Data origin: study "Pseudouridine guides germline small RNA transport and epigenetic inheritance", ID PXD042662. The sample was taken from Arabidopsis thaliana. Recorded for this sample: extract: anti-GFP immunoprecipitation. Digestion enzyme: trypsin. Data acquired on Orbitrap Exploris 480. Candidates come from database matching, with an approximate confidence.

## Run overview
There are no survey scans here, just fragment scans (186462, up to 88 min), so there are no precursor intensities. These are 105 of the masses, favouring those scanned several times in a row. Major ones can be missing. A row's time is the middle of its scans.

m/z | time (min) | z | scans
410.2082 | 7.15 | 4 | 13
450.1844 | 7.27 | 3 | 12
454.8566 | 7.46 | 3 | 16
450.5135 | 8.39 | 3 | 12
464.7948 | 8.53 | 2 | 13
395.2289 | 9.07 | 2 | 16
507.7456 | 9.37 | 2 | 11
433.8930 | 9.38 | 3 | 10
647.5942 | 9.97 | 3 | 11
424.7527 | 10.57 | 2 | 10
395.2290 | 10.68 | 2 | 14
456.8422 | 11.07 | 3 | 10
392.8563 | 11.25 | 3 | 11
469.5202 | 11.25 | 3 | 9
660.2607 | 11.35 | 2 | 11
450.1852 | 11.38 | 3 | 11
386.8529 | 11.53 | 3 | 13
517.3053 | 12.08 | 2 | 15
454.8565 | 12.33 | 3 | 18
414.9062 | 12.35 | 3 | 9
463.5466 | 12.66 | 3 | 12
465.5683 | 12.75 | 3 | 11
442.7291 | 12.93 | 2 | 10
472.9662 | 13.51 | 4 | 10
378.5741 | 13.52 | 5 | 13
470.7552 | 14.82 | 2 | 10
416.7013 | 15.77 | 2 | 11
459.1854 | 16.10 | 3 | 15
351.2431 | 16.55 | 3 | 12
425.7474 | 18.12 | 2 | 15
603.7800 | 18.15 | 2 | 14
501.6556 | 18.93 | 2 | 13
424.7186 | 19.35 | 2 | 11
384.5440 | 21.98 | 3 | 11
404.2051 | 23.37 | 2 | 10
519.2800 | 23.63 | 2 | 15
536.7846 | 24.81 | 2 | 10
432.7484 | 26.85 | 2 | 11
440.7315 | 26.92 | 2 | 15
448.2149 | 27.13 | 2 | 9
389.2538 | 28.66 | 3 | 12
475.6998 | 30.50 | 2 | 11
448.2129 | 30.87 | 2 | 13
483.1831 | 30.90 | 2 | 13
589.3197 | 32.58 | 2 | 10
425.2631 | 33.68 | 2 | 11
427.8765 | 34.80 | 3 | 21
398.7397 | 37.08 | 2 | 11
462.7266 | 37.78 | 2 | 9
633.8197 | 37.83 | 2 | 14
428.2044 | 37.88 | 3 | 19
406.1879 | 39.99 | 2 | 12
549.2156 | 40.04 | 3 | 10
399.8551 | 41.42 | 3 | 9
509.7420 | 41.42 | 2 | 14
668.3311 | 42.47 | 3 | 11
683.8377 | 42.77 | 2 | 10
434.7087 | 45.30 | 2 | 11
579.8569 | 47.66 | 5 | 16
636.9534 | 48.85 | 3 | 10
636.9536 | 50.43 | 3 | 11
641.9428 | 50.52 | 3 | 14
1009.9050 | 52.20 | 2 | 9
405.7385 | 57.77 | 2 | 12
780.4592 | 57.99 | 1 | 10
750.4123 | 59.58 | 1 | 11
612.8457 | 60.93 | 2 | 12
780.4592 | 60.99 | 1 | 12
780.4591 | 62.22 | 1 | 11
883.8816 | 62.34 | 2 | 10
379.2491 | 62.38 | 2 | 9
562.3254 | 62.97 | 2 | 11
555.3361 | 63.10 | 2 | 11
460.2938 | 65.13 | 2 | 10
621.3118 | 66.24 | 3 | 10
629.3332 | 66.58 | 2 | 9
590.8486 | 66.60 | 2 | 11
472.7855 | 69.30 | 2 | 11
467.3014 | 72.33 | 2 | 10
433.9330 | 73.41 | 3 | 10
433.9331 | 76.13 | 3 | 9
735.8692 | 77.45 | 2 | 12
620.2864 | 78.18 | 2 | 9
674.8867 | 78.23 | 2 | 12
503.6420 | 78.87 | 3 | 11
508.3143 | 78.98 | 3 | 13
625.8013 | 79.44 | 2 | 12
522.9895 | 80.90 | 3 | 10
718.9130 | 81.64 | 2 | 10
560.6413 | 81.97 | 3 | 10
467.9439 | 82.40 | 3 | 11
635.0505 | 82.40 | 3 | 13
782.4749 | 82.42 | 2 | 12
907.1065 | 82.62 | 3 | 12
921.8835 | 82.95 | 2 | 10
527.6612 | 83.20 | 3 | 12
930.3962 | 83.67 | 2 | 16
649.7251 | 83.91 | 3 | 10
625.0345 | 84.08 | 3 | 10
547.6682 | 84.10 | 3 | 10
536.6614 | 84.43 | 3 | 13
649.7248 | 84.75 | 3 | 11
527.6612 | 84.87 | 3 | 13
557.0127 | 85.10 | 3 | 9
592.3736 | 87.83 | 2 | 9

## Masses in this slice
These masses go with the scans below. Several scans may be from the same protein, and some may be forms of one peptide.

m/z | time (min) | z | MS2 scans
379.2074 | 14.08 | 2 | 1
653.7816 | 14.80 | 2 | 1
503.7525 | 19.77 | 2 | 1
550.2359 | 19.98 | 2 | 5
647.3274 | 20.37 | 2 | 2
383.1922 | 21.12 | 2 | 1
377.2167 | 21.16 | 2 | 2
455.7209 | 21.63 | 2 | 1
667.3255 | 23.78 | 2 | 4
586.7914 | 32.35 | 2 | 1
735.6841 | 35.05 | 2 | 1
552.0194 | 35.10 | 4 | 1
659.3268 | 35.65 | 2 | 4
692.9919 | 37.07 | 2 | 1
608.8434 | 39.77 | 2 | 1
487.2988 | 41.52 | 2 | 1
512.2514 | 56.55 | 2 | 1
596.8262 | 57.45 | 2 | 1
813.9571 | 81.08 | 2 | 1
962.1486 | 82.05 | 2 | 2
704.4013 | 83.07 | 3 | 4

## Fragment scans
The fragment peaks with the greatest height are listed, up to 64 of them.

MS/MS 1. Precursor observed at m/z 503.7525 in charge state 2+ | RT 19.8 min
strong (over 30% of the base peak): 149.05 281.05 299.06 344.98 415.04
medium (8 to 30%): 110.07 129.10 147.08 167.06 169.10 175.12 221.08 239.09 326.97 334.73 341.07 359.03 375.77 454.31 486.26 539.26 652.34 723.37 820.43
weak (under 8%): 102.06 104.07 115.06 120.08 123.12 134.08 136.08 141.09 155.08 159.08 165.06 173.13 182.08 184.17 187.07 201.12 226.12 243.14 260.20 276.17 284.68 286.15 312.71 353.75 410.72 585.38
Peptide candidates:
1) GEPALGYSGR [75%]
From: RRM domain-containing protein (C24_LOCUS24044, A0A5S9Y9L8), if the peptide is right
Matched peaks: 723.37 y7 | 652.34 y6 | 539.26 y5 | 175.12 y1 | 820.43 y8 | 136.08 imm. Y | 410.72 y8 2+ | 159.08 a2 | 102.06 imm. E | 187.07 b2

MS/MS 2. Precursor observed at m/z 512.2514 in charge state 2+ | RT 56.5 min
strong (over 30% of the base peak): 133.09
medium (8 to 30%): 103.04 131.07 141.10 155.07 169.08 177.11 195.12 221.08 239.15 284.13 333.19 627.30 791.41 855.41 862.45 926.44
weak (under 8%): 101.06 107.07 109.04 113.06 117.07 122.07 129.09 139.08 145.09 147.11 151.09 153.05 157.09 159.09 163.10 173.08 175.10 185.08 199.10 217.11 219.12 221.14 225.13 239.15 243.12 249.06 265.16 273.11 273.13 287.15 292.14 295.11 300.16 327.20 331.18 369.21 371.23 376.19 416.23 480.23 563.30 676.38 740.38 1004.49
Peptide candidates:
1) PADIFM[Oxidation]WK [90%]
From: Reticulon-like protein B1 (RTNLB1, Q9SUR3) (or a close relative)
Matched peaks: 862.45 y7-CH4SO | 791.41 y6-CH4SO | 855.41 y6 | 926.44 y7 | 333.19 y2 | 627.30 y4 | 151.09 b2-H2O | 563.30 y4-CH4SO | 147.11 y1 | 676.38 y5-CH4SO | 740.38 y5 | 159.09 imm. W | 480.23 y3

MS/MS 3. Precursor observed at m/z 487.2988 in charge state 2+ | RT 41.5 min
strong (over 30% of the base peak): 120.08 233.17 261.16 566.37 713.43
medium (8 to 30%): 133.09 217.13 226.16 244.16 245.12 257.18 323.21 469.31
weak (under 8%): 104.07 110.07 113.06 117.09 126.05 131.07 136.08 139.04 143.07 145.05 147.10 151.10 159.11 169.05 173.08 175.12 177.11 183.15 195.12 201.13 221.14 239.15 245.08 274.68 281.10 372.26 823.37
Peptide candidates:
1) FIFPPKPK [99%]
Matched peaks: 566.37 y5 | 233.17 a2 | 120.08 imm. F | 713.43 y6 | 261.16 b2 | 469.31 y4 | 323.21 int PPK | 226.16 y2-H2O | 372.26 y3

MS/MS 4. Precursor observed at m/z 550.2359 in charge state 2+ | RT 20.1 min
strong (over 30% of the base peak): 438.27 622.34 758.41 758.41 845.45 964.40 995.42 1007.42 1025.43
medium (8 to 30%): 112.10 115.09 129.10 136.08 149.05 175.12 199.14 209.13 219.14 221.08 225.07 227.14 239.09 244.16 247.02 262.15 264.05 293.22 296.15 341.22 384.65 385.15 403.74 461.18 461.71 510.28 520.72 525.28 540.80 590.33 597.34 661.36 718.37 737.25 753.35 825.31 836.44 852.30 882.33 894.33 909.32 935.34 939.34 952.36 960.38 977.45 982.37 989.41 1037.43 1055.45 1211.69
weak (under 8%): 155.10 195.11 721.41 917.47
Peptide candidates:
1) NC[Methylthio]DVPHVNR [55%]
From: Eukaryotic translation initiation factor 5A-2 (ELF5A-2, Q93VP3) (or a close relative), if the peptide is right
Matched peaks: 622.34 y5 | 264.05 b2 | 175.12 y1 | 836.44 y7 | 247.02 b2-NH3 | 721.41 y6

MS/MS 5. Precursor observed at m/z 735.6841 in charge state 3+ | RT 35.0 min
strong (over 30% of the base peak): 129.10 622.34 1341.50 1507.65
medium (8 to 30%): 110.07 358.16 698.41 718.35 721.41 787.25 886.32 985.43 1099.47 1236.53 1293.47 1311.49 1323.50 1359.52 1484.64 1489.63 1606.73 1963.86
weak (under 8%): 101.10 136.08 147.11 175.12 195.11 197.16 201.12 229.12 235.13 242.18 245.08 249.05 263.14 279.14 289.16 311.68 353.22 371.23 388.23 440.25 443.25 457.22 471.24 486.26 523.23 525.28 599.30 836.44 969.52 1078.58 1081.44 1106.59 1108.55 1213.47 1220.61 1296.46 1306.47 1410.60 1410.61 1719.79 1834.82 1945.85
Peptide candidates:
1) KLEDIVPSSHNC[Methylthio]DVPHVNR [90%]
From: Eukaryotic translation initiation factor 5A-2 (ELF5A-2, Q93VP3) (or a close relative)
Matched peaks: 1507.65 y13 | 622.34 y5 | 1099.47 y9 | 110.07 imm. H | 721.41 y6 | 985.43 y8 | 358.16 int LED | 698.41 b6 | 1606.73 y14 | 1236.53 y10 | 1963.86 y17 | 1489.63 y13-H2O | 1484.64 b13 | 836.44 y7 | 969.52 b9 | 1834.82 y16 | 175.12 y1 | 1220.61 b11 | 486.26 b4 | 242.18 b2 | 311.68 y5 2+ | 1945.85 y17-H2O | 1410.60 y12 | 245.08 int ED | 289.16 y2 | 371.23 b3 | 525.28 y4 | 388.23 y3 | 1719.79 y15 | 523.23 int PSSHN | 1106.59 b10 | 471.24 int LEDI | 1078.58 a10 | 353.22 b3-H2O | 229.12 int DI | 201.12 int DI-CO

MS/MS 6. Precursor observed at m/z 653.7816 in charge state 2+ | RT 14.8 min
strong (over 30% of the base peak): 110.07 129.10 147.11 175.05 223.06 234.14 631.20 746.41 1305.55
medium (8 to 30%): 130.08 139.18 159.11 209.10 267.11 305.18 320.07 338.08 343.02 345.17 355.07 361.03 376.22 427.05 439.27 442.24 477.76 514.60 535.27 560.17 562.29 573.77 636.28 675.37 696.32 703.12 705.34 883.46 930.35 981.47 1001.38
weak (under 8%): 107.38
Peptide candidates:
1) C[Methylthio]SDAHAIADAASK as its M+1 isotope [99%]
From: Glycine dehydrogenase (decarboxylating) 1, mitochondrial (GLDP1, Q94B78)
Matched peaks: 1305.55 precursor | 110.07 imm. H | 129.10 y1-H2O | 746.41 y8 | 234.14 y2 | 631.20 b6 | 147.11 y1 | 883.46 y9 | 675.37 y7 | 442.24 y9 2+ | 209.10 int AH | 930.35 b9 | 305.18 y3 | 376.22 y4 | 1001.38 b10 | 535.27 y11 2+ | 477.76 y10 2+ | 562.29 y6

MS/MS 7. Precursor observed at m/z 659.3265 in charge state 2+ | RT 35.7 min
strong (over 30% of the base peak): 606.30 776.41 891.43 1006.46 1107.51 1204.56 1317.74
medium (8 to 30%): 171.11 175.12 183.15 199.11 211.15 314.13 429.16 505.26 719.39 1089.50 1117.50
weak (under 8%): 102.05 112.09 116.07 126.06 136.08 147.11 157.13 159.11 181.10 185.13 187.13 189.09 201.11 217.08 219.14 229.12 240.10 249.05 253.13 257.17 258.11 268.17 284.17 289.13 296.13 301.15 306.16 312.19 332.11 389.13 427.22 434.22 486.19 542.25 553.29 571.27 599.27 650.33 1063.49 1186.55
Peptide candidates:
1) LPTDDGLTAQMR [99%]
From: Eukaryotic translation initiation factor 5A-2 (ELF5A-2, Q93VP3)
Matched peaks: 1107.51 y10 | 1204.56 y11 | 1006.46 y9 | 776.41 y7 | 606.30 y5 | 891.43 y8 | 171.11 int GL | 183.15 a2 | 429.16 int PTDD | 505.26 y4 | 211.15 b2 | 1089.50 y10-H2O | 719.39 y6 | 175.12 y1 | 1186.55 y11-H2O | 571.27 a6 | 434.22 y3 | 306.16 y2 | 599.27 b6 | 542.25 b5 | 312.19 b3 | 486.19 int PTDDG | 427.22 b4 | 217.08 int TD | 289.13 y2-NH3 | 389.13 int TDDG | 189.09 int TD-CO | 332.11 int TDD | 112.09 imm. R-NH3

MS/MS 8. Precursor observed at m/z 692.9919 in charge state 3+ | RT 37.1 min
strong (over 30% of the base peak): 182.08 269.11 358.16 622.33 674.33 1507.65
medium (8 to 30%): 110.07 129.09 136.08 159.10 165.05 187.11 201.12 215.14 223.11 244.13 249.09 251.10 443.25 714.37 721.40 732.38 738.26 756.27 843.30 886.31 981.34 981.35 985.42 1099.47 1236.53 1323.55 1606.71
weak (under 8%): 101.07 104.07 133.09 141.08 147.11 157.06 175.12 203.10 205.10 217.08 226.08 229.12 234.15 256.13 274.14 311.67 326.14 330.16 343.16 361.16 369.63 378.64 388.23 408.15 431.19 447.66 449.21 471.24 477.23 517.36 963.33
Relative to scan 5, this peptide measures about 128.08 Da lighter. Shared peaks include that scan's y5, y5 2+, y6, y8, y9, y10, y13 and y14.
Peptide candidates:
1) LEDIVPSSHNC[Methylthio]DVPHVNR [98%]
From: Eukaryotic translation initiation factor 5A-2 (ELF5A-2, Q93VP3) (or a close relative)
Matched peaks: 1507.65 y13 | 622.33 y5 | 358.16 b3 | 1099.47 y9 | 215.14 a2 | 1606.71 y14 | 985.42 y8 | 721.40 y6 | 1236.53 y10 | 110.07 imm. H | 1323.55 y11 | 443.25 a4 | 175.12 y1 | 471.24 b4 | 388.23 y3 | 311.67 y5 2+ | 330.16 a3

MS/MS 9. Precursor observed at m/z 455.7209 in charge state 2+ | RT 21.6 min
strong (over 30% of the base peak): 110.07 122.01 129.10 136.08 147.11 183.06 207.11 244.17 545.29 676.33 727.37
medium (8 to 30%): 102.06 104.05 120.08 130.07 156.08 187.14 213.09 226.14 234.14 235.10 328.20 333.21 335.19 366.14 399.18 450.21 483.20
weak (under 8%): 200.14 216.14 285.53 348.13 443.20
Peptide candidates:
1) AYMPDVSK [99%]
From: Rubredoxin-like domain-containing protein (At5g51010, A0A178UGM8)
Matched peaks: 136.08 imm. Y | 207.11 a2 | 129.10 y1-H2O | 545.29 y5 | 147.11 y1 | 676.33 y6 | 234.14 y2 | 104.05 imm. M | 366.14 b3 | 333.21 y3 | 235.10 b2 | 399.18 int PDVS | 443.20 int MPDV | 216.14 y2-H2O

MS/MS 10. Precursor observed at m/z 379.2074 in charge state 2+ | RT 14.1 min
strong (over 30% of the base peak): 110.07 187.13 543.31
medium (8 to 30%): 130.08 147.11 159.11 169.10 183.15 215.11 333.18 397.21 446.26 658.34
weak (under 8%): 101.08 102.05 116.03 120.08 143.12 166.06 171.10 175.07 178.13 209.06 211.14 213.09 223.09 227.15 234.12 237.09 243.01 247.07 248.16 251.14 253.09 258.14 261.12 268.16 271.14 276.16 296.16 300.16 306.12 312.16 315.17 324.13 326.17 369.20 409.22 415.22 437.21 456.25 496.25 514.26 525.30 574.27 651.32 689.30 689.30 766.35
Peptide candidates:
1) VDPLGEK [99%]
From: Reticulon-like protein B1 (RTNLB1, Q9SUR3)
Matched peaks: 543.31 y5 | 333.18 y3 | 446.26 y4 | 147.11 y1 | 215.11 b2 | 397.21 int PLGE | 183.15 int PL-CO | 658.34 y6 | 268.16 int PLG | 211.14 int PL | 525.30 y5-H2O | 276.16 y2 | 315.17 y3-H2O | 213.09 int DP | 300.16 int LGE | 312.16 b3

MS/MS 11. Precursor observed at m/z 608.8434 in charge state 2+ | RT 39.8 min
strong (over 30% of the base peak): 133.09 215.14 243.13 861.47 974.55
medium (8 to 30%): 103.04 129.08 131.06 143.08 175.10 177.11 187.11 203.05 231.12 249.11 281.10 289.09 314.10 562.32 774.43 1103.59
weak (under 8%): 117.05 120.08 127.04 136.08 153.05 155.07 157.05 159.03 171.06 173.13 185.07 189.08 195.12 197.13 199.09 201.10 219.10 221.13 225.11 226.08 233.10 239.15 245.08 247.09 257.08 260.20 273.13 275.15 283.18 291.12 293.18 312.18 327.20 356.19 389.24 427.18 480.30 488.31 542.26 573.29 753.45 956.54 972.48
Peptide candidates:
1) IELSGTQVEIK [99%]
From: RRM domain-containing protein (C24_LOCUS24044, A0A5S9Y9L8)
Matched peaks: 243.13 b2 | 215.14 a2 | 974.55 y9 | 861.47 y8 | 774.43 y7 | 1103.59 y10 | 488.31 y4 | 956.54 y9-H2O | 389.24 y3 | 260.20 y2

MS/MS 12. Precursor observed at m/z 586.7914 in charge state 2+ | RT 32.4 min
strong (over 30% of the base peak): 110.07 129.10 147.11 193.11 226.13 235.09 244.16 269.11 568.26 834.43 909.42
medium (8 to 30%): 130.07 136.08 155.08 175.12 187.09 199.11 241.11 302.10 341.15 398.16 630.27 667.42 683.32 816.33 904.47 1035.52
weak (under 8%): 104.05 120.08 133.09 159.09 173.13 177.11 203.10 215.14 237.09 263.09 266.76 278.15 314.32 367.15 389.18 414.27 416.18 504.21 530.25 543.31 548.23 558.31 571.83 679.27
Peptide candidates:
1) HMFVDEGLPK [99%]
From: Putative rRNA methyltransferase (AT9943_LOCUS16665, A0A7G2F2G4)
Matched peaks: 244.16 y2 | 110.07 imm. H | 129.10 y1-H2O | 147.11 y1 | 269.11 b2 | 904.47 y8 | 816.33 b7 | 1035.52 y9 | 241.11 a2 | 630.27 b5 | 398.16 b3-H2O | 302.10 int DEG | 543.31 y5 | 416.18 b3 | 414.27 y4 | 120.08 imm. F | 104.05 imm. M

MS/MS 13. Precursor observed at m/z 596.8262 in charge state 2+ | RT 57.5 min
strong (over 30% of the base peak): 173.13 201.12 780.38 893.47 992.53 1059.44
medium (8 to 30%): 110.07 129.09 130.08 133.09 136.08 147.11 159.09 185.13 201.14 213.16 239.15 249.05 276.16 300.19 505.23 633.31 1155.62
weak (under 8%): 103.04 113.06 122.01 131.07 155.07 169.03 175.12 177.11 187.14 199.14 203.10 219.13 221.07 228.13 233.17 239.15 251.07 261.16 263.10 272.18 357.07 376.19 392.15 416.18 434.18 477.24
Peptide candidates:
1) TVVLFDEIEK [99%]
From: Chaperone protein ClpC1, chloroplastic (CLPC1, Q9FI56) (or a close relative)
Matched peaks: 173.13 a2 | 201.12 b2 | 992.53 y8 | 893.47 y7 | 780.38 y6 | 633.31 y5 | 505.23 int LFDE | 147.11 y1 | 300.19 b3 | 276.16 y2 | 213.16 int VL | 392.15 int FDE | 199.14 int VV | 376.19 int LFD | 263.10 int FD | 233.17 int LF-CO | 261.16 int LF

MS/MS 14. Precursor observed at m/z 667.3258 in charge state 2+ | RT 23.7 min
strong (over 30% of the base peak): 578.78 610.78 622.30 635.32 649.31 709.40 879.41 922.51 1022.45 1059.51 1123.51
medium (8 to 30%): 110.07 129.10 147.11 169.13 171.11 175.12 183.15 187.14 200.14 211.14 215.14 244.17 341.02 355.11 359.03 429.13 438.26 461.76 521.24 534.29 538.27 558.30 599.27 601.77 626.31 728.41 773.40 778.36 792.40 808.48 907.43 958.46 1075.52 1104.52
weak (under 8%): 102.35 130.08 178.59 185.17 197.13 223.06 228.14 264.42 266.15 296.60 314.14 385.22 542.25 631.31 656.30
Relative to scan 7, this peptide measures about 16.00 Da heavier. The peaks in common include scan 7's b2, b5, b6 and y1. Moved by the same mass: that scan's y4 to 521.24, y5 to 622.30, y7 to 792.40, y8 to 907.43, y9 to 1022.45.
Peptide candidates:
1) LPTDDGLTAQM[Oxidation]R [99%]
From: Eukaryotic translation initiation factor 5A-2 (ELF5A-2, Q93VP3)
Matched peaks: 610.78 y11 2+ | 578.78 y11-CH4SO 2+ | 1123.51 y10 | 1022.45 y9 | 622.30 y5 | 1059.51 y10-CH4SO | 635.32 precursor-CH4SO 2+ | 792.40 y7 | 183.15 a2 | 907.43 y8 | 958.46 y9-CH4SO | 728.41 y7-CH4SO | 601.77 y11-H2O 2+ | 211.14 b2 | 521.24 y4 | 558.30 y5-CH4SO | 175.12 y1 | 599.27 b6 | 542.25 b5 | 314.14 int PTD

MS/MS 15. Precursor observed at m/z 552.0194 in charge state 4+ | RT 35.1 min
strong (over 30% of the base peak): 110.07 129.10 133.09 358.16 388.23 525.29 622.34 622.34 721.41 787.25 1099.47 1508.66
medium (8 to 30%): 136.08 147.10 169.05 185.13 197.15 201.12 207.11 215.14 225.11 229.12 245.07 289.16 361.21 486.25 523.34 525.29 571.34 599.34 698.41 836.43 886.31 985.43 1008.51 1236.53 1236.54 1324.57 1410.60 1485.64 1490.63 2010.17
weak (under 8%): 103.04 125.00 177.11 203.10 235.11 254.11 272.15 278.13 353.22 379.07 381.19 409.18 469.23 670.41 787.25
Same neutral mass as scan 5, in a different charge state and at about the same time. Recurring here: that scan's y4, y5, y6, y7, y8, y9, y10 and y12.
Peptide candidates:
1) KLEDIVPSSHNC[Methylthio]DVPHVNR [99%]
From: Eukaryotic translation initiation factor 5A-2 (ELF5A-2, Q93VP3) (or a close relative)
Matched peaks: 622.34 y5 | 110.07 imm. H | 1099.47 y9 | 721.41 y6 | 358.16 int LED | 388.23 y3 | 599.34 b5 | 1236.53 y10 | 525.29 y4 | 698.41 b6 | 985.43 y8 | 1490.63 y13-NH3 | 1410.60 y12 | 201.12 int DI-CO | 486.25 b4 | 289.16 y2 | 836.43 y7 | 571.34 a5 | 229.12 int DI | 361.21 y6 2+ | 670.41 a6 | 177.11 b3-H2O 2+ | 469.23 b4-NH3 | 235.11 b4-NH3 2+ | 409.18 int PSSH | 353.22 b3-H2O | 379.07 int NC[Methylthio]D

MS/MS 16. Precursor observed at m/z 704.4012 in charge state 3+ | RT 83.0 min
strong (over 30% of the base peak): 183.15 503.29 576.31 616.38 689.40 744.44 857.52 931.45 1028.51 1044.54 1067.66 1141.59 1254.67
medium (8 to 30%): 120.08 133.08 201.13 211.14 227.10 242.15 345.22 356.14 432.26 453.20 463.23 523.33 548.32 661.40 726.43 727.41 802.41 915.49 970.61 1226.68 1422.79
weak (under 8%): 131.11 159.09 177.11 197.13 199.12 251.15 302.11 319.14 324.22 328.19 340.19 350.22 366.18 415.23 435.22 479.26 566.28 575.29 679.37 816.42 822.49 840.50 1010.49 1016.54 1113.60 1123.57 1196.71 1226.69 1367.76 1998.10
Peptide candidates:
1) IPEVHIPEEPILQLASGLR [99%]
From: Reticulon-like protein B1 (RTNLB1, Q9SUR3) (or a close relative)
Matched peaks: 744.44 y7 | 857.52 y8 | 616.38 y6 | 1141.59 b10 | 689.40 b6 | 503.29 y5 | 576.31 b5 | 1044.54 b9 | 1067.66 y10 | 1254.67 b11 | 183.15 a2 | 432.26 y4 | 1422.79 y13 | 227.10 int PE | 211.14 b2 | 727.41 y7-NH3 | 463.23 int PEVH | 970.61 y9 | 915.49 b8 | 661.40 a6 | 548.32 a5 | 356.14 int PEE | 242.15 int LQ | 1226.68 a11 | 726.43 y7-H2O | 345.22 y3 | 1367.76 b12 | 566.28 int PEEPI | 251.15 int HI | 1113.60 a10 | 840.50 y8-NH3 | 1123.57 b10-H2O | 479.26 int EVHI | 1196.71 y11 | 679.37 int PEEPIL | 366.18 int EVH | 350.22 int VHI | 340.19 b3 | 1998.10 y18 | 1016.54 a9 | 415.23 y4-NH3

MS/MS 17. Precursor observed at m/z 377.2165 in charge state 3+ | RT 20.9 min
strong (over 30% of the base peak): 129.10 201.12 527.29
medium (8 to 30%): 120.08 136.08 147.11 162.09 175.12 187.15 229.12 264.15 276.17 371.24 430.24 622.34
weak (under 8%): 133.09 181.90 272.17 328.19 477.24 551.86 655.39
Peptide candidates:
1) VEVFKPPASR [99%]
From: Putative rRNA methyltransferase (AT9943_LOCUS16665, A0A7G2F2G4)
Matched peaks: 527.29 y5 | 201.12 a2 | 229.12 b2 | 430.24 y4 | 276.17 int FK | 175.12 y1 | 120.08 imm. F | 264.15 y5 2+ | 328.19 y6 2+ | 655.39 y6

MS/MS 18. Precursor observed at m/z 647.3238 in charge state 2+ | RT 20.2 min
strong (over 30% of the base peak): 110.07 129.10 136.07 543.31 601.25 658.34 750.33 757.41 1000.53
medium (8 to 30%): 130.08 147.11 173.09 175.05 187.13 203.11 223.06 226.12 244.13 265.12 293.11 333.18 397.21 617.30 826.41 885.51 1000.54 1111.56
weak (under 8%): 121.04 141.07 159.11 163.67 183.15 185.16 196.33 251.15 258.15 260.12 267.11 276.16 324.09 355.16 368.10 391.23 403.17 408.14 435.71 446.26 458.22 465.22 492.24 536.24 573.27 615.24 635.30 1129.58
Peptide candidates:
1) YEDKVDPLGEK as its M+1 isotope [99%]
From: Reticulon-like protein B1 (RTNLB1, Q9SUR3)
Matched peaks: 543.31 y5 | 136.07 imm. Y | 129.10 y1-H2O | 1000.53 y9 | 658.34 y6 | 757.41 y7 | 750.33 b6 | 265.12 a2 | 147.11 y1 | 1111.56 y10-H2O | 333.18 y3 | 293.11 b2 | 617.30 b5-H2O | 397.21 int PLGE | 885.51 y8 | 635.30 b5 | 408.14 b3 | 1129.58 y10 | 458.22 int DKVD | 258.15 y2-H2O | 536.24 b4 | 446.26 y4 | 276.16 y2

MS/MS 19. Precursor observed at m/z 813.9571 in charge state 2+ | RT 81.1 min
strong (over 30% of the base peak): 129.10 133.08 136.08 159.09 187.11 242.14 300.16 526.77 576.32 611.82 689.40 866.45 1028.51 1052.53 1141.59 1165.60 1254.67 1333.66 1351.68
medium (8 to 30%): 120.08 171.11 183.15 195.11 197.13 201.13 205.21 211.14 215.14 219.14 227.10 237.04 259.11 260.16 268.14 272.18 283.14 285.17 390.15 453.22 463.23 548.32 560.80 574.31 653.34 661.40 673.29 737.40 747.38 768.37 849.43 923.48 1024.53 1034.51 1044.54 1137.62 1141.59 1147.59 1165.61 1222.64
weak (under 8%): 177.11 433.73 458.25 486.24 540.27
Against scan 16, this peptide measures about 484.28 Da lighter. Recurring here: scan 16's b2, b5, b6, b9, b10 and b11. Shifted by that mass: that scan's y7 to 260.16 (y2 here).
Peptide candidates:
1) IPEVHIPEEPILQL [80%]
2) IPEVHIPEEPLLQL [20%]
Leucine and isoleucine cannot be told apart here.
From: Reticulon-like protein B1 (RTNLB1, Q9SUR3) (or a close relative)
Matched peaks, assuming the first: 689.40 b6 | 1141.59 b10 | 576.32 b5 | 1254.67 b11 | 1044.54 b9 | 211.14 b2 | 260.16 y2 | 183.15 a2 | 548.32 a5 | 458.25 b8 2+

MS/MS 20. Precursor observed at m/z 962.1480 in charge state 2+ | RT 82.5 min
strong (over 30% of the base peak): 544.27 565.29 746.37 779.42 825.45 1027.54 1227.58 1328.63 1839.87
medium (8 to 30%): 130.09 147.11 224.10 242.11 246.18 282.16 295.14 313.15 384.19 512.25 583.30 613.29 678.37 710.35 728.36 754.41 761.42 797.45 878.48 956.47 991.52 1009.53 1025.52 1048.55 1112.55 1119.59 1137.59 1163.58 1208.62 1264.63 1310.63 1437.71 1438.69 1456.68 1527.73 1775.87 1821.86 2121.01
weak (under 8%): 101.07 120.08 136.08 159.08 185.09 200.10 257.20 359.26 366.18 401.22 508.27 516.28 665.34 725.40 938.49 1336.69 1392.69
Peptide candidates: none found

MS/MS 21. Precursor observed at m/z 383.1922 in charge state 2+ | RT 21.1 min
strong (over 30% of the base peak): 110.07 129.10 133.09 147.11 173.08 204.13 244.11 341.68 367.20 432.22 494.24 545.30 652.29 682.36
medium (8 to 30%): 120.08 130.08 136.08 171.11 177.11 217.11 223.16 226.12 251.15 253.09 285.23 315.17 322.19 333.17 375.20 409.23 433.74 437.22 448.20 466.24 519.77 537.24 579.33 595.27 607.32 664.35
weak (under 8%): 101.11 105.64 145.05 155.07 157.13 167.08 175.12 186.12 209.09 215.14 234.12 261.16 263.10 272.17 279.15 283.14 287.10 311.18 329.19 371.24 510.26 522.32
Peptide candidates:
1) LGFDEGK [80%]
From: Eukaryotic translation initiation factor 5A-2 (ELF5A-2, Q93VP3), if the peptide is right
Matched peaks: 652.29 y6 | 147.11 y1 | 204.13 y2 | 448.20 y4 | 120.08 imm. F | 171.11 b2 | 595.27 y5 | 315.17 y3-H2O | 101.11 imm. K

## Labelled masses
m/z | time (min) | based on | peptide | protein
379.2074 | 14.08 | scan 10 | VDPLGEK | RTNLB1
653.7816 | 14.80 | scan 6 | C[Methylthio]SDAHAIADAASK as its M+1 isotope | GLDP1
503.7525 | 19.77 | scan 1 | GEPALGYSGR (uncertain) | RRM domain-containing protein (A0A5S9Y9L8), if the peptide is right
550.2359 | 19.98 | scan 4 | NC[Methylthio]DVPHVNR (uncertain) | ELF5A-2 (or a close relative), if the peptide is right
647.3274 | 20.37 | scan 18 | YEDKVDPLGEK as its M+1 isotope | RTNLB1
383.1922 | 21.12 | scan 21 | LGFDEGK (uncertain) | ELF5A-2, if the peptide is right
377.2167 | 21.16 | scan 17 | VEVFKPPASR | Putative rRNA methyltransferase (A0A7G2F2G4)
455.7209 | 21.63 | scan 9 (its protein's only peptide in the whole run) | AYMPDVSK | Rubredoxin-like domain-containing protein (A0A178UGM8) (rests on one peptide)
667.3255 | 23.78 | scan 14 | LPTDDGLTAQM[Oxidation]R | ELF5A-2
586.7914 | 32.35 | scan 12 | HMFVDEGLPK | Putative rRNA methyltransferase (A0A7G2F2G4)
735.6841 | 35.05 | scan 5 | KLEDIVPSSHNC[Methylthio]DVPHVNR | ELF5A-2 (or a close relative)
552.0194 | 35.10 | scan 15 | KLEDIVPSSHNC[Methylthio]DVPHVNR | ELF5A-2 (or a close relative)
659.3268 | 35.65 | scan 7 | LPTDDGLTAQMR | ELF5A-2
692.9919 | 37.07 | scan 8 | LEDIVPSSHNC[Methylthio]DVPHVNR | ELF5A-2 (or a close relative)
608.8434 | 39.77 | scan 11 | IELSGTQVEIK | RRM domain-containing protein (A0A5S9Y9L8)
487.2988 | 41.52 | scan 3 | FIFPPKPK | -
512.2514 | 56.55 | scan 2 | PADIFM[Oxidation]WK | RTNLB1 (or a close relative)
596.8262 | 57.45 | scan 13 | TVVLFDEIEK | CLPC1 (or a close relative)
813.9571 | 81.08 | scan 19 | IPEVHIPEEPILQL (I or L uncertain) | RTNLB1 (or a close relative)
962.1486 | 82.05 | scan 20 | unassigned | -
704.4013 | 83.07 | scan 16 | IPEVHIPEEPILQLASGLR | RTNLB1 (or a close relative)

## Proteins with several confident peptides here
- Scans 2, 10, 16, 18 and 19: 5 peptides of Reticulon-like protein B1 (RTNLB1, Q9SUR3). These scans cover residues 89-96, 154-172 and 234-244 of its 275 residues. 3 of the peptides could also come from a close relative.
- Scans 5, 7, 8, 14 and 15: 3 peptides of Eukaryotic translation initiation factor 5A-2 (ELF5A-2, Q93VP3). These scans cover residues 69-87 and 116-127 of its 159 residues. 2 of the peptides could also come from a close relative. Scans 4 and 21 may belong here too.
- Scans 12 and 17: 2 peptides of Putative rRNA methyltransferase (AT9943_LOCUS16665, A0A7G2F2G4). These scans cover residues 179-188 and 673-682 of its 1516 residues.